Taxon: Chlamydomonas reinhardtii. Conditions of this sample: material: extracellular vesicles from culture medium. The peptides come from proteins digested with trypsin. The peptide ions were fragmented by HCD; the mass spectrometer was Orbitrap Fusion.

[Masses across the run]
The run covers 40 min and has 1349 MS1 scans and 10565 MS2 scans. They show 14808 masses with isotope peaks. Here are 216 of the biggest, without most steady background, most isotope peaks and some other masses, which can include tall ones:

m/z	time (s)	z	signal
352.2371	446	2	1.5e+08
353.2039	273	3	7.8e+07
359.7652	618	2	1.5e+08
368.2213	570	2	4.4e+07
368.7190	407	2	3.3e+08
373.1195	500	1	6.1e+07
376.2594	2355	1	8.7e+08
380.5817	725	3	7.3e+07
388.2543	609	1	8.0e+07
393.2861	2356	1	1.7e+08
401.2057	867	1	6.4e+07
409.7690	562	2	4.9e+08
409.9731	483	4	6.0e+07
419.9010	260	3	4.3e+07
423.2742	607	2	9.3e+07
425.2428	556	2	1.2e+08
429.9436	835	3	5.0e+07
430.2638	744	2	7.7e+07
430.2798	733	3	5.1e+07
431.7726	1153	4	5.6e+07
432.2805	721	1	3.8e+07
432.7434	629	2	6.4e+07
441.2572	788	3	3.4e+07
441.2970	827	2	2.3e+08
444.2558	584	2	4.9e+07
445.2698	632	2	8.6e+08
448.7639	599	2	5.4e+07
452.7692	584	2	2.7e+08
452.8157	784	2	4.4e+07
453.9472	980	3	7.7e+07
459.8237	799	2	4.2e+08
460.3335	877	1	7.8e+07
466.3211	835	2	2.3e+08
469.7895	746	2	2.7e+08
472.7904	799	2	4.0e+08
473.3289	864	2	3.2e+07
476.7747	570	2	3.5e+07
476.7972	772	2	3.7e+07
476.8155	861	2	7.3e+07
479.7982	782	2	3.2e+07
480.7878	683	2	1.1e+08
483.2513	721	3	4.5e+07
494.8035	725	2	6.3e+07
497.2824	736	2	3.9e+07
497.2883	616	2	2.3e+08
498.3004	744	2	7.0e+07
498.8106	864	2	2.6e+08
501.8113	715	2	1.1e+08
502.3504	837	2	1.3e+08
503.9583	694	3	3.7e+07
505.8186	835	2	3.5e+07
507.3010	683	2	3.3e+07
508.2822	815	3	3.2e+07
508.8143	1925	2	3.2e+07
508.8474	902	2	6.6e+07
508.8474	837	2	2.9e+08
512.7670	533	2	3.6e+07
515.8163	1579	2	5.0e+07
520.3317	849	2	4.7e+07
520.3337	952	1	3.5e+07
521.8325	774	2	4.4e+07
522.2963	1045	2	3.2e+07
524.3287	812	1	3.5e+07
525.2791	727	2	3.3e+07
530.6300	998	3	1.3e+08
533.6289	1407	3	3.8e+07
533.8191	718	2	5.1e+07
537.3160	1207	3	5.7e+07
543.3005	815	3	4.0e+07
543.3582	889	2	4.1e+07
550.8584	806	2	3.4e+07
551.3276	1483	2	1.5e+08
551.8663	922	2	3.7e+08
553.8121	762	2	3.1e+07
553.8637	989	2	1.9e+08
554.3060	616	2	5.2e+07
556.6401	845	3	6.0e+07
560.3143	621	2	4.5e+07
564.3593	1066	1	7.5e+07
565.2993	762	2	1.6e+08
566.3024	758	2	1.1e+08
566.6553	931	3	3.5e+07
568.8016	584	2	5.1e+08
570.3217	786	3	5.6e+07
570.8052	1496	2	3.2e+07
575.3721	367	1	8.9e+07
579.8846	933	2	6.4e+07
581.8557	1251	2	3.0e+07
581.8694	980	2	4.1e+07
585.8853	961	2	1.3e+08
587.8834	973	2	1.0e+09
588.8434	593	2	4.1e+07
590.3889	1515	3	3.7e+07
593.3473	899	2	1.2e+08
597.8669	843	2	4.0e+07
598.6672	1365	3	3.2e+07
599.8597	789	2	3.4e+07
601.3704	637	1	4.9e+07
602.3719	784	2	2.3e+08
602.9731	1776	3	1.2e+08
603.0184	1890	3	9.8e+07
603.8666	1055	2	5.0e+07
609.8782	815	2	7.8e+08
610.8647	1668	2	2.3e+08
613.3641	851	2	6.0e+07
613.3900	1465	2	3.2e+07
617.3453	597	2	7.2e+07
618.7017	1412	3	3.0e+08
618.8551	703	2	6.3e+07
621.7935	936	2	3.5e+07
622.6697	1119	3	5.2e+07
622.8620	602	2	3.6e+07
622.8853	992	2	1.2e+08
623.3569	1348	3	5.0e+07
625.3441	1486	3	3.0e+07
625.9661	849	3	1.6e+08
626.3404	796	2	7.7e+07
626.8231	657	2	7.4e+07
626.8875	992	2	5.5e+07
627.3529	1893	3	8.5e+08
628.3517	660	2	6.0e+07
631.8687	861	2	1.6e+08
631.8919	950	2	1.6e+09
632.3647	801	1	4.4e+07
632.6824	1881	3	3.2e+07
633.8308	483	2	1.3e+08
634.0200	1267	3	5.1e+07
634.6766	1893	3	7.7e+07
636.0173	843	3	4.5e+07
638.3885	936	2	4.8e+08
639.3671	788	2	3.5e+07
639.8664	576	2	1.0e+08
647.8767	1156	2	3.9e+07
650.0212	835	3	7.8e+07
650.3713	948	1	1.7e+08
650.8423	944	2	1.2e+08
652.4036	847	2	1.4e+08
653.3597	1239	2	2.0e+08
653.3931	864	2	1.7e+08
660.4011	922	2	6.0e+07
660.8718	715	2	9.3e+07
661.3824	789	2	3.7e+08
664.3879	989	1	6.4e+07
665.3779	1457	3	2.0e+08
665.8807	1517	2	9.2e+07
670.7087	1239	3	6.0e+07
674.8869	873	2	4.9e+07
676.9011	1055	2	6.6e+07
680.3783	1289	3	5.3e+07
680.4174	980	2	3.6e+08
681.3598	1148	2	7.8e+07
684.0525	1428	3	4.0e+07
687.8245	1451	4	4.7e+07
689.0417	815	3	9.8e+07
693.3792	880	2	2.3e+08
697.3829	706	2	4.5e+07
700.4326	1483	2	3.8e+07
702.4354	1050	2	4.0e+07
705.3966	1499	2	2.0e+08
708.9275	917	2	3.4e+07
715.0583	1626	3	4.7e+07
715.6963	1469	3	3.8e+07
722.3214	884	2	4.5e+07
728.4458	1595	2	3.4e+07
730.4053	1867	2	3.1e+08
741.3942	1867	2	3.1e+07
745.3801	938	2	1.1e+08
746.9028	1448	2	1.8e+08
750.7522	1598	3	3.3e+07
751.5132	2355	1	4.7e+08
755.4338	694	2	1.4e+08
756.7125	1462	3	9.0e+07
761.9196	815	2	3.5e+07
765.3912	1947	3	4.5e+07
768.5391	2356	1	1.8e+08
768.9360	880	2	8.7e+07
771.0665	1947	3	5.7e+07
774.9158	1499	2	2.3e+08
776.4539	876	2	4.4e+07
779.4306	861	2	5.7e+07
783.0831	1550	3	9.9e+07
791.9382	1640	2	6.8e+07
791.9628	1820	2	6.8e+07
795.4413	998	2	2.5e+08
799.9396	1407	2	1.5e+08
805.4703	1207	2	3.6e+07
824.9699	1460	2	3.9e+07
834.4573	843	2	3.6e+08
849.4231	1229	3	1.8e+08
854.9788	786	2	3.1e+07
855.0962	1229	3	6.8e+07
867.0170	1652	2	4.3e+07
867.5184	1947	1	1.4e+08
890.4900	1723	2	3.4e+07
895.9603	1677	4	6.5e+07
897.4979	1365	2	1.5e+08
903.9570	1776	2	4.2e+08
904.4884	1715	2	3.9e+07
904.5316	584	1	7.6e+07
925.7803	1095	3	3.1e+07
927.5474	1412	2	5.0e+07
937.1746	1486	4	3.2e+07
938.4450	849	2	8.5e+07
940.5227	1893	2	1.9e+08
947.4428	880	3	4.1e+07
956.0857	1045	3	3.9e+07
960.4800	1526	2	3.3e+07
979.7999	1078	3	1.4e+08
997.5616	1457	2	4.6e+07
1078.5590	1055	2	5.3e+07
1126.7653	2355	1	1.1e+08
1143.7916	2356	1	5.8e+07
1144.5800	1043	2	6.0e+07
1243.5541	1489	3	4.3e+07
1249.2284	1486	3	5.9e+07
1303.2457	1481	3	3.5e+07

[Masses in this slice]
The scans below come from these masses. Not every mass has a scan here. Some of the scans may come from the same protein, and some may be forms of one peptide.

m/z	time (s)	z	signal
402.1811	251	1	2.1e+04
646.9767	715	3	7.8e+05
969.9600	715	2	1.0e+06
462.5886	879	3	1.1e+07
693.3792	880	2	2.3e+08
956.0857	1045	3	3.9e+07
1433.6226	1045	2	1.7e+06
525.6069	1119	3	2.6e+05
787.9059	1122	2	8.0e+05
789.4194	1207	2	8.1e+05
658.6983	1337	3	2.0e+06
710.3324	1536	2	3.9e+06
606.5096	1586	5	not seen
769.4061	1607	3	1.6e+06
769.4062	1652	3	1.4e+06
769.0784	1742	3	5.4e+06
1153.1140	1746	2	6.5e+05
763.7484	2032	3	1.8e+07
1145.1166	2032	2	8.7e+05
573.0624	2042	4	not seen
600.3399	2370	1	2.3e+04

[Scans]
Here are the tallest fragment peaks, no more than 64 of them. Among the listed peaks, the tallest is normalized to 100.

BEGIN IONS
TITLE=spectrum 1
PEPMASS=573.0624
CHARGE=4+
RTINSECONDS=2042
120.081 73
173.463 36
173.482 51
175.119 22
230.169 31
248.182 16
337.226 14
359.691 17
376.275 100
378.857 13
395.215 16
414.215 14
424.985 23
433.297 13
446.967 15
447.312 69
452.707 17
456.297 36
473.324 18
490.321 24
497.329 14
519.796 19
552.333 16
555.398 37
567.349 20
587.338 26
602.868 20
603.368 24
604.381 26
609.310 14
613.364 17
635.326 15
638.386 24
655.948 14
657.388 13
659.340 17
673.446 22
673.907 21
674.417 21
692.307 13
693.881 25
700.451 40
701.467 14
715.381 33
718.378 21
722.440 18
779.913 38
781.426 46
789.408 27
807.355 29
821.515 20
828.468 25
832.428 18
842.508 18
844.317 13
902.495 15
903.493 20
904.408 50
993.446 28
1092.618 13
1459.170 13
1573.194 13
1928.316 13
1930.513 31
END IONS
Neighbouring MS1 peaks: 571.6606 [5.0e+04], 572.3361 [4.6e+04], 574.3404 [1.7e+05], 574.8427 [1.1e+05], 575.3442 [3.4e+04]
Interpretation: (tmt)-TQQMALVVTNAANDFPALR - 99%
Annotated peaks:
120.081	imm F
175.119	y1
230.169	whole tag
359.691	y6++
456.297	y4
587.338	b3
603.368	y5
718.378	b4
789.408	b5
832.428	y7
902.495	b6

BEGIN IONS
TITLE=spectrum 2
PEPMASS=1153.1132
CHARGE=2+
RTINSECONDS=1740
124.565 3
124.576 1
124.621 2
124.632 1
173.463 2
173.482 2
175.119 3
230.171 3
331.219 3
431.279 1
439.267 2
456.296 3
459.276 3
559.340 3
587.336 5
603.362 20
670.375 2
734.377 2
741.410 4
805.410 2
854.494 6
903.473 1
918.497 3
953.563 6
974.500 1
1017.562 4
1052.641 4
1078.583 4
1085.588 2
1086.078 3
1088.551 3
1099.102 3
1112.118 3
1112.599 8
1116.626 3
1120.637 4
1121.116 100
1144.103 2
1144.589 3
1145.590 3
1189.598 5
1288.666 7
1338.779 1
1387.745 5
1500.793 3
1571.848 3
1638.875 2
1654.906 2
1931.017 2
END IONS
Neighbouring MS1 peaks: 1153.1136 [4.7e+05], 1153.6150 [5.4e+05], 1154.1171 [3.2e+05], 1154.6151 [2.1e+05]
Against scan 1, this peptide measures about 15.99 Da heavier. Recurring here: scan 1's b3, y1, y4 and y5. Moved by the same mass: that scan's b4 to 734.377, b5 to 805.410, b6 to 918.497.
Interpretation: (tmt)-TQQM(ox)ALVVTNAANDFPALR - 99%
Annotated peaks:
175.119	y1
230.171	whole tag
331.219	b1
431.279	a2
439.267	y4-NH3
456.296	y4
459.276	b2
559.340	a3
587.336	b3
603.362	y5
670.375	b4-CH4SO
734.377	b4
741.410	b5-CH4SO
805.410	b5
854.494	b6-CH4SO
903.473	y8
918.497	b6
953.563	b7-CH4SO
974.500	y9
1017.562	b7
1088.551	y10
1116.626	b8
1121.116	precursor-CH4SO++
1144.103	precursor-H2O++
1144.589	precursor-NH3++
1189.598	y11
1288.666	y12
1387.745	y13
1500.793	y14
1571.848	y15
1638.875	b14-CH4SO

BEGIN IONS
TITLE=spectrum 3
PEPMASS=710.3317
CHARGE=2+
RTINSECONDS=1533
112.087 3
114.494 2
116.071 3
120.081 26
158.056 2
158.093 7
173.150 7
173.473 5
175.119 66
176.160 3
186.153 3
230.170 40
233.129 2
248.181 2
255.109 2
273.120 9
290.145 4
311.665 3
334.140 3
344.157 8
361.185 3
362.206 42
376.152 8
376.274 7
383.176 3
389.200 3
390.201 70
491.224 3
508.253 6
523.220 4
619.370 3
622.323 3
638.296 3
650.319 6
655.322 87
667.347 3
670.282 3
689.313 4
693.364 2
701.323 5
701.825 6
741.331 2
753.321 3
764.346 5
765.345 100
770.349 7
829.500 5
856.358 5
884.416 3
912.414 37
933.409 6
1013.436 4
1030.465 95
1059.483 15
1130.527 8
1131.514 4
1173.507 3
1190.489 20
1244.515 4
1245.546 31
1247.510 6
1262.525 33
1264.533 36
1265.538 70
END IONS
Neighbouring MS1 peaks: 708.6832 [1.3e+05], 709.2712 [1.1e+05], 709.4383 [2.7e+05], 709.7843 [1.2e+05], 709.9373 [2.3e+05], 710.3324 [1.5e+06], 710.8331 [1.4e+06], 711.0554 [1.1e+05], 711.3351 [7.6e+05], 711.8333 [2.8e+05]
Interpretation: (tmt)-C(cam)PYDFFADR - 99%
Annotated peaks:
112.087	imm R-NH3
120.081	imm F
158.093	y1-NH3
175.119	y1
230.170	whole tag
273.120	y2-NH3
290.145	y2
334.140	internal FAD
344.157	y3-NH3
361.185	y3
362.206	a1
376.152	internal PYD
390.201	b1
491.224	y4-NH3
508.253	y4
523.220	internal PYDF
622.323	a3
638.296	y5-NH3
650.319	b3
655.322	y5
701.323	precursor-H2O++
701.825	precursor-NH3++
741.331	internal PYDFFA
753.321	y6-NH3
765.345	b4
770.349	y6
884.416	a5
912.414	b5
933.409	y7
1013.436	y8-NH3
1030.465	y8
1059.483	b6
1130.527	b7
1245.546	b8

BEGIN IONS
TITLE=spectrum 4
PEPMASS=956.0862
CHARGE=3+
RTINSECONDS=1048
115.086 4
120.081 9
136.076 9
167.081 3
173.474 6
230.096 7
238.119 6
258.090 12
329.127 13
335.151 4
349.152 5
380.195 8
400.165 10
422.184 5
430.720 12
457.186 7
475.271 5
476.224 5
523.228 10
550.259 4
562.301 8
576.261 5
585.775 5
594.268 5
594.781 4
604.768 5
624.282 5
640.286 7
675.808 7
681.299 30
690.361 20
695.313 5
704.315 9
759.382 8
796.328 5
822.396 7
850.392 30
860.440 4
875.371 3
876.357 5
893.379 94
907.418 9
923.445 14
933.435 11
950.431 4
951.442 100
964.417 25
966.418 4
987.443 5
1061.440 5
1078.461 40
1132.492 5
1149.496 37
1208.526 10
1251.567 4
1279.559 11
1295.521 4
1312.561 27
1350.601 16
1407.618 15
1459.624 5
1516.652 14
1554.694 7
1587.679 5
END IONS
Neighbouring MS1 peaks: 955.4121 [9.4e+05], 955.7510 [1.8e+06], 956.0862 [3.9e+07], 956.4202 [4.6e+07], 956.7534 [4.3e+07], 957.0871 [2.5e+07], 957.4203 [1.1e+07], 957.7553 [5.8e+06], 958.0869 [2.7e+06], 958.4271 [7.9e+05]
Interpretation: (tmt)-TGSSQC(cam)TPC(cam)AAGFYANAPDSATSC(cam)R - 99%
Annotated peaks:
120.081	imm F
136.076	imm Y
230.096	internal PC(cam)-CO
258.090	internal PC(cam)
329.127	internal PC(cam)A
335.151	y2
349.152	internal YAN
400.165	internal PC(cam)AA
422.184	y3
457.186	internal PC(cam)AAG
475.271	b3
523.228	y4
562.301	b4
576.261	y5-H2O
594.268	y5
681.299	y6
690.361	b5
796.328	y7
822.396	a6
850.392	b6
875.371	y8-H2O
876.357	y8-NH3
893.379	y8
923.445	a7
933.435	b7-H2O
951.442	b7
964.417	y9
1061.440	y10-NH3
1078.461	y10
1149.496	y11
1208.526	b9
1251.567	a10
1279.559	b10
1295.521	y12-NH3
1312.561	y12
1350.601	b11
1407.618	b12
1459.624	y13
1516.652	y14
1554.694	b13
1587.679	y15

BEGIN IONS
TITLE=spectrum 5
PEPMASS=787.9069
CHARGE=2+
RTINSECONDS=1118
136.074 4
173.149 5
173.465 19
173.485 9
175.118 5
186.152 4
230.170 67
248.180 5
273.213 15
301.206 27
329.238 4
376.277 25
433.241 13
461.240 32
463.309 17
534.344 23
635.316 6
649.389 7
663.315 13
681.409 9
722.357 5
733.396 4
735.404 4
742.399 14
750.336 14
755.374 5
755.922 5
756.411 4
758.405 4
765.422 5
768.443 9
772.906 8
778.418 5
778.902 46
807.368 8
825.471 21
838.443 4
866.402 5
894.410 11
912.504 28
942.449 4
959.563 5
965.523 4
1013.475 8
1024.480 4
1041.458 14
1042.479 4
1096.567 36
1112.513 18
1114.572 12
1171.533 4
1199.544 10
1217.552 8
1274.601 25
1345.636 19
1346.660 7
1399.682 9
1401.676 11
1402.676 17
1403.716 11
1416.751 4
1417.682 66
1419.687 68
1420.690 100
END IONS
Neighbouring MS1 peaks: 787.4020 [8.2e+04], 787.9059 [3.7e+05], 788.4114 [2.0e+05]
Interpretation: (tmt)-AC(cam)W(ox)SGSFASK(tmt) - 90%
Annotated peaks:
230.170	whole tag
273.213	a1
301.206	b1
376.277	y1
433.241	a2
461.240	b2
463.309	y2
534.344	y3
635.316	a3
663.315	b3
681.409	y4
750.336	b4
768.443	y5
778.902	precursor-H2O++
807.368	b5
825.471	y6
866.402	a6
894.410	b6
912.504	y7
1013.475	a7
1041.458	b7
1096.567	y8-H2O
1112.513	b8
1114.572	y8
1199.544	b9
1274.601	y9

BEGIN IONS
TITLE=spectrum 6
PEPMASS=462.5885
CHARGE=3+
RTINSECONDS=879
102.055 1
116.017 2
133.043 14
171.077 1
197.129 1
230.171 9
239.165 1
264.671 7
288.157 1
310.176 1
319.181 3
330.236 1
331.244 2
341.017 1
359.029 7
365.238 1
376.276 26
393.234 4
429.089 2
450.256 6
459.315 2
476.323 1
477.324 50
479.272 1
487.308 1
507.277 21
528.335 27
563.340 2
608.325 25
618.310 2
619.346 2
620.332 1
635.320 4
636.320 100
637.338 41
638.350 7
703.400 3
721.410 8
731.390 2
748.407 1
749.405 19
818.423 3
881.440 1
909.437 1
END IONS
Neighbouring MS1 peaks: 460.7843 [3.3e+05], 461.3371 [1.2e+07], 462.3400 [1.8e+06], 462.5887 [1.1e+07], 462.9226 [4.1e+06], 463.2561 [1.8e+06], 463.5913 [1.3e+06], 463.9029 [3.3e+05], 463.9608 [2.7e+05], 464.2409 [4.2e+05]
Interpretation: (tmt)-YGGELC(cam)TK(tmt) - 99%
Annotated peaks:
102.055	imm E
133.043	imm C(cam)
230.171	whole tag
239.165	y2++
310.176	y3-H2O++
319.181	y3++
365.238	a1
376.276	y1
393.234	b1
450.256	b2
459.315	y2-H2O
477.324	y2
507.277	b3
608.325	a4
618.310	b4-H2O
619.346	y3-H2O
620.332	y3-NH3
636.320	b4
721.410	a5
731.390	b5-H2O
749.405	b5
881.440	a6
909.437	b6

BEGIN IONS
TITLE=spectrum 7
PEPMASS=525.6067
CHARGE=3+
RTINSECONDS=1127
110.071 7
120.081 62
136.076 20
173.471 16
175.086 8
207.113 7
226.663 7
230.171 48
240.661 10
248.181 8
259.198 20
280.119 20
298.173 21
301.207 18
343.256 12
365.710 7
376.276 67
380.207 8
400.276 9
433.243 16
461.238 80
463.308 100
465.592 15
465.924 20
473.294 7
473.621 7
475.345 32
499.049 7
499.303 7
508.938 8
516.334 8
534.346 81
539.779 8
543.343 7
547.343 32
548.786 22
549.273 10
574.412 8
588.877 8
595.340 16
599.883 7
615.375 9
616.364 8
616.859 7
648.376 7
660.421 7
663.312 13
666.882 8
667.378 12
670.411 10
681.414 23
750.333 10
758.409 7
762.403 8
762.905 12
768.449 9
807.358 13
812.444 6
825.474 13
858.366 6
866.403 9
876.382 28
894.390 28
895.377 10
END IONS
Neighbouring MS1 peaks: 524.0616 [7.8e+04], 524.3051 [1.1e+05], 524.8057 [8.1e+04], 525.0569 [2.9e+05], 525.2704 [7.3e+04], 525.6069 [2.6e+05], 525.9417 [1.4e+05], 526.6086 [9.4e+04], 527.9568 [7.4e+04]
The same neutral mass as scan 5, at another charge and at about the same time. The peaks in common include that scan's b5, b6, y1, y2, y3, y4, y5 and y6.
Interpretation: (tmt)-AC(cam)W(ox)SGSFASK(tmt) - 90%
Annotated peaks:
120.081	imm F
230.171	whole tag
301.207	b1
376.276	y1
433.243	a2
461.238	b2
463.308	y2
516.334	y3-H2O
534.346	y3
548.786	y8-H2O++
549.273	y8-NH3++
663.312	b3
681.414	y4
768.449	y5
807.358	b5
825.474	y6
866.403	a6
876.382	b6-H2O
894.390	b6

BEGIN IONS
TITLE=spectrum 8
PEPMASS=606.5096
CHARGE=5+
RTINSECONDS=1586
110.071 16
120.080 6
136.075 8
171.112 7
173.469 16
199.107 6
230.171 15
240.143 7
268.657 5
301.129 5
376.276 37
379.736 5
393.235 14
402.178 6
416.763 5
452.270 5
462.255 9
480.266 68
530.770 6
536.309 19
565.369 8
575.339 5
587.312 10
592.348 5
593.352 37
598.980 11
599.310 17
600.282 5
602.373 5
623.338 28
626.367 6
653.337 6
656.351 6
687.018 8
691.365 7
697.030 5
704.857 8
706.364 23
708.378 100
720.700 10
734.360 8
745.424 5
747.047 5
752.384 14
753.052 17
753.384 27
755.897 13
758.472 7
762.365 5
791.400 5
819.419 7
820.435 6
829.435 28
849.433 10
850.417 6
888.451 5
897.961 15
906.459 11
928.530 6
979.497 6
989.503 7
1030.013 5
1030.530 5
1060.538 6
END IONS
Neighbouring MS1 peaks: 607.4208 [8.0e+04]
Interpretation: (tmt)-YSIDPTTYHFVTHLAM(ox)GPESC(cam)K(tmt) - 90%
Annotated peaks:
110.071	imm H
120.080	imm F
136.075	imm Y
171.112	internal PT-CO
199.107	internal PT
230.171	whole tag
268.657	y2++
301.129	internal YH
376.276	y1
393.235	b1
402.178	internal TYH
452.270	a2
462.255	b2-H2O
480.266	b2
536.309	y2
575.339	b3-H2O
593.352	b3
600.282	internal PTTYH
623.338	y3
708.378	b4
752.384	y4
849.433	y5
850.417	y20+++
979.497	b15-H2O++
1060.538	y8-CH4SO

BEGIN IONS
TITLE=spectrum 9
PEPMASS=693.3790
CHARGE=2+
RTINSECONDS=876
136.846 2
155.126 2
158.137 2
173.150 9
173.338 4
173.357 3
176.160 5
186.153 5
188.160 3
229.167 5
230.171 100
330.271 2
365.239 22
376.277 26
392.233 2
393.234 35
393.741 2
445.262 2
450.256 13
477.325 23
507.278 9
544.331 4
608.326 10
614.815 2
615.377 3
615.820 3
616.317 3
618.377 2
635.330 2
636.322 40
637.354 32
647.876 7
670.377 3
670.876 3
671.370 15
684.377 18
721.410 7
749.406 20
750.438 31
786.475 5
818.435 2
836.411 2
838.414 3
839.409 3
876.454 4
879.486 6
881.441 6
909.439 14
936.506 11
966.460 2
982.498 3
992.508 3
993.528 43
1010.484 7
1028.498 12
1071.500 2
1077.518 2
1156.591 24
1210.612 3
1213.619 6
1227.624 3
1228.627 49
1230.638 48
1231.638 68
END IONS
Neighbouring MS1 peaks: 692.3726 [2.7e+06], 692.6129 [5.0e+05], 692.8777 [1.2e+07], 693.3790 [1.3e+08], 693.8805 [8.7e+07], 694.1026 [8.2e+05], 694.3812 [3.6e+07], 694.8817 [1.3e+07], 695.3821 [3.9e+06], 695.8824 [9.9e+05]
The same neutral mass as scan 6, in a different charge state and at about the same time. The peaks in common include scan 6's b1, b2, b3, b4, b5, b6, y1 and y2.
Interpretation: (tmt)-YGGELC(cam)TK(tmt) - 99%
Annotated peaks:
230.171	whole tag
365.239	a1
376.277	y1
393.234	b1
450.256	b2
477.325	y2
507.278	b3
608.326	a4
636.322	b4
637.354	y3
684.377	precursor-H2O++
721.410	a5
749.406	b5
750.438	y4
879.486	y5
881.441	a6
909.439	b6
936.506	y6
993.528	y7
1010.484	b7

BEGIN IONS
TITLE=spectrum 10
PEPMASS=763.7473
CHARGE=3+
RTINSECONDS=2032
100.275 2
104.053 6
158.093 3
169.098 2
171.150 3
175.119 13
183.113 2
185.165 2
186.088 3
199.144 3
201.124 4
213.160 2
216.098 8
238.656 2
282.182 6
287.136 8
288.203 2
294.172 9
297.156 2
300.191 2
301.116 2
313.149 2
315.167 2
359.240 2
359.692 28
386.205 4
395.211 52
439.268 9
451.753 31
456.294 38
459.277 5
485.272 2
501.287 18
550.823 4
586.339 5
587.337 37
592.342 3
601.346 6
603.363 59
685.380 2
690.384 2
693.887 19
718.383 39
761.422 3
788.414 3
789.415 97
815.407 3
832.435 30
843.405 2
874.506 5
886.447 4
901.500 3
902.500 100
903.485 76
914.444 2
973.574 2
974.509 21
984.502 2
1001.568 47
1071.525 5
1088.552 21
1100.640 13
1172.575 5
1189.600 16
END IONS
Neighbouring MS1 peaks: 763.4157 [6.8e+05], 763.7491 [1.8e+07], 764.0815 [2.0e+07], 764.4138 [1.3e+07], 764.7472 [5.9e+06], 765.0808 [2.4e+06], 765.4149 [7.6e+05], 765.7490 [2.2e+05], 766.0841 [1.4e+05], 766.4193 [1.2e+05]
Same neutral mass as scan 1, in a different charge state and at about the same time. The peaks in common include scan 1's b3, b4, b5, b6, y1, y4, y5 and y7.
Interpretation: (tmt)-TQQMALVVTNAANDFPALR - 99%
Annotated peaks:
104.053	imm M
158.093	y1-NH3
169.098	internal PA
171.150	internal VV-CO
175.119	y1
183.113	internal VT-H2O
185.165	internal LV-CO
186.088	internal NA
199.144	internal VV
201.124	internal VT
213.160	internal LV
216.098	internal TN
282.182	internal PAL
287.136	internal TNA
288.203	y2
297.156	internal VTN-H2O
300.191	internal VVT
301.116	internal AND
315.167	internal VTN
359.240	y3
386.205	internal VTNA
439.268	y4-NH3
456.294	y4
459.277	b2
586.339	y5-NH3
587.337	b3
603.363	y5
690.384	a4
718.383	b4
761.422	a5
789.415	b5
815.407	y7-NH3
832.435	y7
874.506	a6
886.447	y8-NH3
902.500	b6
973.574	a7
974.509	y9
1001.568	b7
1071.525	y10-NH3
1088.552	y10
1100.640	b8
1172.575	y11-NH3
1189.600	y11

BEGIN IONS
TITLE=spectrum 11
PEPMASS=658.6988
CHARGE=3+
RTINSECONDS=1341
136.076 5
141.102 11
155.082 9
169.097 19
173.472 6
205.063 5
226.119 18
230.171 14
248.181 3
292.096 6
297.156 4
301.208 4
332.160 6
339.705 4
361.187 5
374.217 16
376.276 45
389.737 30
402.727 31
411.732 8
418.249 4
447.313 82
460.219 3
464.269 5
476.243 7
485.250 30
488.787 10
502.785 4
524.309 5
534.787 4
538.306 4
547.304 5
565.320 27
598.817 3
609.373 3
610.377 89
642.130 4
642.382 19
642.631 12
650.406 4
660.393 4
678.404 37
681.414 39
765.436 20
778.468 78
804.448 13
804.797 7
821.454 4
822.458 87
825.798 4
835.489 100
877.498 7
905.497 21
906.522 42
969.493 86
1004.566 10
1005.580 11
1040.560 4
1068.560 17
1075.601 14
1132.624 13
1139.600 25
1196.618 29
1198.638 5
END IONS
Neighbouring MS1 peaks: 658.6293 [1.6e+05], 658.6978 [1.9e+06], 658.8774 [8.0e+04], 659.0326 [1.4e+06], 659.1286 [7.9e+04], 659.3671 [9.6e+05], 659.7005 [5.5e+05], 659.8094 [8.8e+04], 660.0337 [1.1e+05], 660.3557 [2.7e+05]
Interpretation: (tmt)-AYTISGM(ox)VAGPAYAK(tmt) - 99%
Annotated peaks:
136.076	imm Y
141.102	internal PA-CO
155.082	internal GP
169.097	internal PA
205.063	internal GM(ox)
226.119	internal AGP
230.171	whole tag
292.096	internal SGM(ox)
297.156	internal AGPA
301.208	b1
332.160	internal PAY
376.276	y1
389.737	y5++
418.249	y6++
447.313	y2
464.269	b2
547.304	b3-H2O
565.320	b3
610.377	y3
650.406	a4
660.393	b4-H2O
678.404	b4
681.414	y4
765.436	b5
778.468	y5
804.448	b6-H2O
822.458	b6
835.489	y6
905.497	b7-CH4SO
906.522	y7
969.493	b7
1004.566	b8-CH4SO
1040.560	a8
1068.560	b8
1075.601	b9-CH4SO
1132.624	b10-CH4SO
1139.600	b9
1196.618	b10

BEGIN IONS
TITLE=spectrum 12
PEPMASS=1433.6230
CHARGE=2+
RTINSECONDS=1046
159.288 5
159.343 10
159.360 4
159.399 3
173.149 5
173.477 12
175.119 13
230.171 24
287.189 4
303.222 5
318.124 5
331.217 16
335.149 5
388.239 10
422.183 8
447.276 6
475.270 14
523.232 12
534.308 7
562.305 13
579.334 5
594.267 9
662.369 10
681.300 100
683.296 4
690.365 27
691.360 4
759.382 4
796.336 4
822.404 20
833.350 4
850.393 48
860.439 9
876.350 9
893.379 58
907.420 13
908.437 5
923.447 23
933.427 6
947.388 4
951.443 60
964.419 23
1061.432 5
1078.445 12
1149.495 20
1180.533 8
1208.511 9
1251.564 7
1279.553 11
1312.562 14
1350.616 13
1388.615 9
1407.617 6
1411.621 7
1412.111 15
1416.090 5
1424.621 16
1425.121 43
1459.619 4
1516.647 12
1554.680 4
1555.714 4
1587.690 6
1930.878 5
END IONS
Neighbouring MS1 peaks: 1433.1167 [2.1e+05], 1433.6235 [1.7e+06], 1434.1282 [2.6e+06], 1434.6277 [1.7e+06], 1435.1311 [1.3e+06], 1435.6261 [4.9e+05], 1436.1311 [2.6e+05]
The same neutral mass as scan 4, in a different charge state and at about the same time. Shared peaks include that scan's y8, y9, y10, y11, y12, y13, y14 and y15.
Interpretation: (tmt)-TGSSQC(cam)TPC(cam)AAGFYANAPDSATSC(cam)R - 99%
Annotated peaks:
175.119	y1
230.171	whole tag
303.222	a1
318.124	y2-NH3
331.217	b1
335.149	y2
388.239	b2
422.183	y3
447.276	a3
475.270	b3
523.232	y4
534.308	a4
562.305	b4
594.267	y5
662.369	a5
681.300	y6
690.365	b5
796.336	y7
822.404	a6
850.393	b6
876.350	y8-NH3
893.379	y8
923.447	a7
933.427	b7-H2O
947.388	y9-NH3
951.443	b7
964.419	y9
1061.432	y10-NH3
1078.445	y10
1149.495	y11
1180.533	a9
1208.511	b9
1251.564	a10
1279.553	b10
1312.562	y12
1350.616	b11
1407.617	b12
1424.621	precursor-H2O++
1425.121	precursor-NH3++
1459.619	y13
1516.647	y14
1554.680	b13
1587.690	y15

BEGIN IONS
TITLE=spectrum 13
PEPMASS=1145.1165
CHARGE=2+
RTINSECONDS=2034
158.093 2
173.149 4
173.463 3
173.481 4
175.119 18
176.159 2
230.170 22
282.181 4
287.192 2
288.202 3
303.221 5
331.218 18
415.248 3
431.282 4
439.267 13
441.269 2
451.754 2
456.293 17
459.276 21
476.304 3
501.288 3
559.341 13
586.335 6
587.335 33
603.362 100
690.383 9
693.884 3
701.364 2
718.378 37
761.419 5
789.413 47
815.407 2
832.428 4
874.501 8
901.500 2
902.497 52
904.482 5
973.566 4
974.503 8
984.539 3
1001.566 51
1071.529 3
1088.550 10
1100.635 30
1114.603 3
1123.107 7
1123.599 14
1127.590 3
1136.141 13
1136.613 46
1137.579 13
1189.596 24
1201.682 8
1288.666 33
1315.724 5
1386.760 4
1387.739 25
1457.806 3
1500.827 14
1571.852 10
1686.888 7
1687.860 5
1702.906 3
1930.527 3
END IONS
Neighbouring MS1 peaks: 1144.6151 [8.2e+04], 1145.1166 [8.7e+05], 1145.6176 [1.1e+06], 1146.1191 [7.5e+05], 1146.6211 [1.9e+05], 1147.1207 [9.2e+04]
The same neutral mass as scan 10, in a different charge state and at about the same time. Recurring here: scan 10's y1, y2, y4, y5, y7, y9, y10 and y11.
Interpretation: (tmt)-TQQMALVVTNAANDFPALR - 99%
Annotated peaks:
158.093	y1-NH3
175.119	y1
230.170	whole tag
282.181	internal PAL
288.202	y2
303.221	a1
331.218	b1
431.282	a2
439.267	y4-NH3
441.269	b2-H2O
456.293	y4
459.276	b2
559.341	a3
586.335	y5-NH3
587.335	b3
603.362	y5
690.383	a4
701.364	y6-NH3
718.378	b4
761.419	a5
789.413	b5
815.407	y7-NH3
832.428	y7
874.501	a6
902.497	b6
973.566	a7
974.503	y9
984.539	b7-NH3
1001.566	b7
1071.529	y10-NH3
1088.550	y10
1100.635	b8
1136.613	precursor-NH3++
1189.596	y11
1201.682	b9
1288.666	y12
1315.724	b10
1386.760	b11
1387.739	y13
1457.806	b12
1500.827	y14
1571.852	b13
1702.906	y16

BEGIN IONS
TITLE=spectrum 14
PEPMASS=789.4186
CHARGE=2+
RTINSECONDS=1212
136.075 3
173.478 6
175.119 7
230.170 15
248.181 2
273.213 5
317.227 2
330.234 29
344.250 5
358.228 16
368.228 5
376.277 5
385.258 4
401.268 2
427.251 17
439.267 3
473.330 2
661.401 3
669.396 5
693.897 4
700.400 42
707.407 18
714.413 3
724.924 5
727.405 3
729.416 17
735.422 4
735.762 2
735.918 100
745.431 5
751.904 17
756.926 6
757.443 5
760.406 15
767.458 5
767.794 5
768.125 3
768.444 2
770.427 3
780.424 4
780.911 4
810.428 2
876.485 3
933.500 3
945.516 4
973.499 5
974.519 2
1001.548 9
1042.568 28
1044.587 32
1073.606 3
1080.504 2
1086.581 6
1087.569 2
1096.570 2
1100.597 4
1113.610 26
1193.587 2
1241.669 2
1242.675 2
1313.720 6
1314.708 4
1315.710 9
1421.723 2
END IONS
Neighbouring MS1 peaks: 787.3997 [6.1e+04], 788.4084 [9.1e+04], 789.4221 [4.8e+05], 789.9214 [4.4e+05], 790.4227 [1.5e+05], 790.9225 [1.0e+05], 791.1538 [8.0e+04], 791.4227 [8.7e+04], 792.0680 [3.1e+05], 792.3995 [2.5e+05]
Interpretation: (tmt)-QC(cam)P(ox)ANTYLPLR - 55%
Annotated peaks:
136.075	imm Y
175.119	y1
230.170	whole tag
330.234	a1
358.228	b1
368.228	y3-NH3
385.258	y3
661.401	y5
745.431	y6-NH3
780.424	precursor-H2O++
780.911	precursor-NH3++
876.485	y7
1042.568	y9-H2O
1080.504	b7
1193.587	b8

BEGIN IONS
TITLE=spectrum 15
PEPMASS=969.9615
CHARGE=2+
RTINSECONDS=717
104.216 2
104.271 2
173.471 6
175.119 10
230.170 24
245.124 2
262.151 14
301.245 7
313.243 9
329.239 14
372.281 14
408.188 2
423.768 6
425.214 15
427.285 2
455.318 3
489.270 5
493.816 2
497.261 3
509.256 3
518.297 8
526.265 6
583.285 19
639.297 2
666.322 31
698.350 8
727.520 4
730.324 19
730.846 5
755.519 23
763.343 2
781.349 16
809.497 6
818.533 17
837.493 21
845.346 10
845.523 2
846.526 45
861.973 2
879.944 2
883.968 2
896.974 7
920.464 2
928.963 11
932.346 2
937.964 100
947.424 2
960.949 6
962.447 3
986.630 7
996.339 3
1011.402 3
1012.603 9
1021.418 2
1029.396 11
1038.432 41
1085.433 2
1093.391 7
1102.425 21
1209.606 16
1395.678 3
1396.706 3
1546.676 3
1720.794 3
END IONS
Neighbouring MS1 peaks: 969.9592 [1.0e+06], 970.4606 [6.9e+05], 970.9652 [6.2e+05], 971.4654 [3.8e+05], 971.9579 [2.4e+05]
Interpretation: (tmt)-VC(cam)K(tmt)PC(triox)DM(ox)GTYSR - 90%
Annotated peaks:
175.119	y1
230.170	whole tag
245.124	y2-NH3
262.151	y2
301.245	a1
329.239	b1
408.188	y3-NH3
425.214	y3
489.270	b2
526.265	y4
583.285	y5
666.322	y6-CH4SO
730.324	y6
781.349	y7-CH4SO
818.533	a3
845.346	y7
846.526	b3
932.346	y8-CH4SO
937.964	precursor-CH4SO++
960.949	precursor-H2O++
996.339	y8
1029.396	y9-CH4SO
1093.391	y9
1209.606	b6
1546.676	y11-CH4SO

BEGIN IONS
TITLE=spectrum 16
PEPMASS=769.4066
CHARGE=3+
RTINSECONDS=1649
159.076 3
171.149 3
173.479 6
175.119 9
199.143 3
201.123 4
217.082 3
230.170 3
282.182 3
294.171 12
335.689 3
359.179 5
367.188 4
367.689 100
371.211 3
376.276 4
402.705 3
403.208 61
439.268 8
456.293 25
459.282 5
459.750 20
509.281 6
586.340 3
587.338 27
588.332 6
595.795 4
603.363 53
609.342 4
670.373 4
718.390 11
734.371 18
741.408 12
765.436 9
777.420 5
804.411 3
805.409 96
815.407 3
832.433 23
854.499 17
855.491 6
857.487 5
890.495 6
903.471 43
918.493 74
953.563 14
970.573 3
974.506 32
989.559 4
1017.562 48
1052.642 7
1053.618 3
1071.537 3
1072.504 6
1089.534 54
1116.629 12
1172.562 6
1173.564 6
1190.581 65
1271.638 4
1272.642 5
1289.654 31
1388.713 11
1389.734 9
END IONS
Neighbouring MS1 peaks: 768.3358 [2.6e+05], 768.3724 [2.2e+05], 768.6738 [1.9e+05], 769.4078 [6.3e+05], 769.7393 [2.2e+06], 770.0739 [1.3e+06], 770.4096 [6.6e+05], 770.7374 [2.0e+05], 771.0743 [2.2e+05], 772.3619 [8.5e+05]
Against scan 2, the neutral mass is about 0.99 Da heavier. Shared peaks include scan 2's b6, b7, b8, y1, y4, y5, y8 and y9. Shifted by that mass: that scan's y10 to 1089.534, y11 to 1190.581, y12 to 1289.654, y13 to 1388.713.
Interpretation: (tmt)-TQQM(ox)ALVVTN(deam)AANDFPALR - 99%
Annotated peaks:
171.149	internal VV-CO
175.119	y1
199.143	internal VV
201.123	internal VT
217.082	internal TN(deam)
230.170	whole tag
282.182	internal PAL
439.268	y4-NH3
456.293	y4
459.282	b2
586.340	y5-NH3
587.338	b3
595.795	y11++
603.363	y5
670.373	b4-CH4SO
718.390	y6
734.371	b4
741.408	b5-CH4SO
805.409	b5
815.407	y7-NH3
832.433	y7
854.499	b6-CH4SO
890.495	a6
903.471	y8
918.493	b6
953.563	b7-CH4SO
974.506	y9
1017.562	b7
1072.504	y10-NH3
1089.534	y10
1116.629	b8
1172.562	y11-H2O
1173.564	y11-NH3
1190.581	y11
1271.638	y12-H2O
1272.642	y12-H2O iso1
1289.654	y12
1388.713	y13

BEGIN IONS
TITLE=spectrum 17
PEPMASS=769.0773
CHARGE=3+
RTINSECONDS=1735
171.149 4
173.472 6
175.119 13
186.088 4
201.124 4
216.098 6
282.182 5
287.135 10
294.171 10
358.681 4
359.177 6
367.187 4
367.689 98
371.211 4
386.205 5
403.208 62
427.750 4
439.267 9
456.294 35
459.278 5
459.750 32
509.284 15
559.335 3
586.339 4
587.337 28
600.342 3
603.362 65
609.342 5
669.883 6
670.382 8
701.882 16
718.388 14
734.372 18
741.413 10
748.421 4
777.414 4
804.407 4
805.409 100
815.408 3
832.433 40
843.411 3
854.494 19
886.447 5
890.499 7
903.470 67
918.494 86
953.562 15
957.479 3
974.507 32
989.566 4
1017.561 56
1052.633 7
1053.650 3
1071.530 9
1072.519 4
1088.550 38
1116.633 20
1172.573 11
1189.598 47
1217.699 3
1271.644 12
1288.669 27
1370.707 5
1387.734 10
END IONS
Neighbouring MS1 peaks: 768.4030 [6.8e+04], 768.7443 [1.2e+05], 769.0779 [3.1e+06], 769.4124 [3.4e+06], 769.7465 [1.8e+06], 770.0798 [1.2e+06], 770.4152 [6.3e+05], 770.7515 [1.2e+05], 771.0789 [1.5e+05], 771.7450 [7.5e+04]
Same neutral mass as scan 2, at another charge and at about the same time. Shared peaks include that scan's y4, y5, y8, y9, y10, y11, y12 and y13.
Interpretation: (tmt)-TQQM(ox)ALVVTNAANDFPALR - 99%
Annotated peaks:
175.119	y1
186.088	internal NA
201.124	internal VT
216.098	internal TN
282.182	internal PAL
287.135	internal TNA
386.205	internal VTNA
439.267	y4-NH3
456.294	y4
459.278	b2
586.339	y5-NH3
587.337	b3
603.362	y5
718.388	y6
734.372	b4
741.413	b5-CH4SO
777.414	a5
805.409	b5
815.408	y7-NH3
832.433	y7
854.494	b6-CH4SO
886.447	y8-NH3
890.499	a6
903.470	y8
918.494	b6
953.562	b7-CH4SO
957.479	y9-NH3
974.507	y9
989.566	a7
1017.561	b7
1052.633	b8-CH4SO
1071.530	y10-NH3
1088.550	y10
1116.633	b8
1172.573	y11-NH3
1189.598	y11
1271.644	y12-NH3
1288.669	y12
1370.707	y13-NH3
1387.734	y13

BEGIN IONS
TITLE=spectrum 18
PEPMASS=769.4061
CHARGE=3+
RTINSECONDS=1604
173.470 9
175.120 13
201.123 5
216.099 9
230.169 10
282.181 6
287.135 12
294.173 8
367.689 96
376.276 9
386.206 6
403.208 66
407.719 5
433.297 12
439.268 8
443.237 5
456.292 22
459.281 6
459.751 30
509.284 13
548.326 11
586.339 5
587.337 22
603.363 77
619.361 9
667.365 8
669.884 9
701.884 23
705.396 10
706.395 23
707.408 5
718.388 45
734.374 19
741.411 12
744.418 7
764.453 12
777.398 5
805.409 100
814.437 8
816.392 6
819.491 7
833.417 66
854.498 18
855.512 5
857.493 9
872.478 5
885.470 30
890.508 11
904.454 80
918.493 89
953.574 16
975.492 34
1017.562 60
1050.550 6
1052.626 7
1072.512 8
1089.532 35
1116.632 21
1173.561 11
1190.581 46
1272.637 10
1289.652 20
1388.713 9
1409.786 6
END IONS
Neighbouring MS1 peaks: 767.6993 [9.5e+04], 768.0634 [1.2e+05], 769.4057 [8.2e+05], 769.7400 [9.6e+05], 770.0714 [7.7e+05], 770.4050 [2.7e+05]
The same precursor as scan 16. A modification may sit on another residue here, which would move the fragments between the two sites. Shared peaks include scan 16's y1, y4, y5, y6, y10, y11, y12 and y13.
Interpretation: (tmt)-TQQM(ox)ALVVTNAAN(deam)DFPALR - 99%
Annotated peaks:
175.120	y1
201.123	internal VT
216.099	internal TN
230.169	whole tag
282.181	internal PAL
287.135	internal TNA
386.206	internal VTNA
439.268	y4-NH3
456.292	y4
459.281	b2
586.339	y5-NH3
587.337	b3
603.363	y5
718.388	y6
734.374	b4
741.411	b5-CH4SO
805.409	b5
816.392	y7-NH3
833.417	y7
854.498	b6-CH4SO
904.454	y8
918.493	b6
975.492	y9
1017.562	b7
1052.626	b8-CH4SO
1072.512	y10-NH3
1089.532	y10
1116.632	b8
1173.561	y11-NH3
1190.581	y11
1289.652	y12
1388.713	y13

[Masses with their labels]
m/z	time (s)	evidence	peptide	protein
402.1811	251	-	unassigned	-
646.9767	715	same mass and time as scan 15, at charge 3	(tmt)-VC(cam)K(tmt)PC(triox)DM(ox)GTYSR	Tyrosine-protein kinase ephrin type A/B receptor-like domain-containing protein (A8J9H7)
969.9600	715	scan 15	(tmt)-VC(cam)K(tmt)PC(triox)DM(ox)GTYSR	Tyrosine-protein kinase ephrin type A/B receptor-like domain-containing protein (A8J9H7)
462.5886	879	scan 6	(tmt)-YGGELC(cam)TK(tmt)	Tyrosine-protein kinase ephrin type A/B receptor-like domain-containing protein (A8J9H7)
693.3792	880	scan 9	(tmt)-YGGELC(cam)TK(tmt)	Tyrosine-protein kinase ephrin type A/B receptor-like domain-containing protein (A8J9H7)
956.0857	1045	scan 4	(tmt)-TGSSQC(cam)TPC(cam)AAGFYANAPDSATSC(cam)R	Tyrosine-protein kinase ephrin type A/B receptor-like domain-containing protein (A8J9H7)
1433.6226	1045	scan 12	(tmt)-TGSSQC(cam)TPC(cam)AAGFYANAPDSATSC(cam)R	Tyrosine-protein kinase ephrin type A/B receptor-like domain-containing protein (A8J9H7)
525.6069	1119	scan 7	(tmt)-AC(cam)W(ox)SGSFASK(tmt)	Tyrosine-protein kinase ephrin type A/B receptor-like domain-containing protein (A8J9H7)
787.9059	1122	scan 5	(tmt)-AC(cam)W(ox)SGSFASK(tmt)	Tyrosine-protein kinase ephrin type A/B receptor-like domain-containing protein (A8J9H7)
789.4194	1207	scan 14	(tmt)-QC(cam)P(ox)ANTYLPLR (uncertain)	Tyrosine-protein kinase ephrin type A/B receptor-like domain-containing protein (A8J9H7), if the peptide is right
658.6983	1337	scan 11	(tmt)-AYTISGM(ox)VAGPAYAK(tmt)	Tyrosine-protein kinase ephrin type A/B receptor-like domain-containing protein (A8J9H7)
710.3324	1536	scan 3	(tmt)-C(cam)PYDFFADR	Tyrosine-protein kinase ephrin type A/B receptor-like domain-containing protein (A8J9H7)
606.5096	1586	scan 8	(tmt)-YSIDPTTYHFVTHLAM(ox)GPESC(cam)K(tmt)	Tyrosine-protein kinase ephrin type A/B receptor-like domain-containing protein (A8J9H7)
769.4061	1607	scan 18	(tmt)-TQQM(ox)ALVVTNAAN(deam)DFPALR	Tyrosine-protein kinase ephrin type A/B receptor-like domain-containing protein (A8J9H7)
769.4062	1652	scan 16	(tmt)-TQQM(ox)ALVVTN(deam)AANDFPALR	Tyrosine-protein kinase ephrin type A/B receptor-like domain-containing protein (A8J9H7)
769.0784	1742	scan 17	(tmt)-TQQM(ox)ALVVTNAANDFPALR	Tyrosine-protein kinase ephrin type A/B receptor-like domain-containing protein (A8J9H7)
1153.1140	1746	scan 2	(tmt)-TQQM(ox)ALVVTNAANDFPALR	Tyrosine-protein kinase ephrin type A/B receptor-like domain-containing protein (A8J9H7)
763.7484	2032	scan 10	(tmt)-TQQMALVVTNAANDFPALR	Tyrosine-protein kinase ephrin type A/B receptor-like domain-containing protein (A8J9H7)
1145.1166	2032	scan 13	(tmt)-TQQMALVVTNAANDFPALR	Tyrosine-protein kinase ephrin type A/B receptor-like domain-containing protein (A8J9H7)
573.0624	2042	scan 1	(tmt)-TQQMALVVTNAANDFPALR	Tyrosine-protein kinase ephrin type A/B receptor-like domain-containing protein (A8J9H7)
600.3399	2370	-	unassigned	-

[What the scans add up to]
- Scans 1, 2, 3, 4, 5, 6, 7, 8, 9, 10, 11, 12, 13, 15, 16, 17 and 18: 8 peptides of Tyrosine-protein kinase ephrin type A/B receptor-like domain-containing protein (CHLRE_16g650600v5, A8J9H7). These scans cover residues 1264-1285, 1494-1527, 1612-1621, 1713-1732, 1742-1766 and 1797-1805 of its 1987 residues. Scan 14 may belong here too.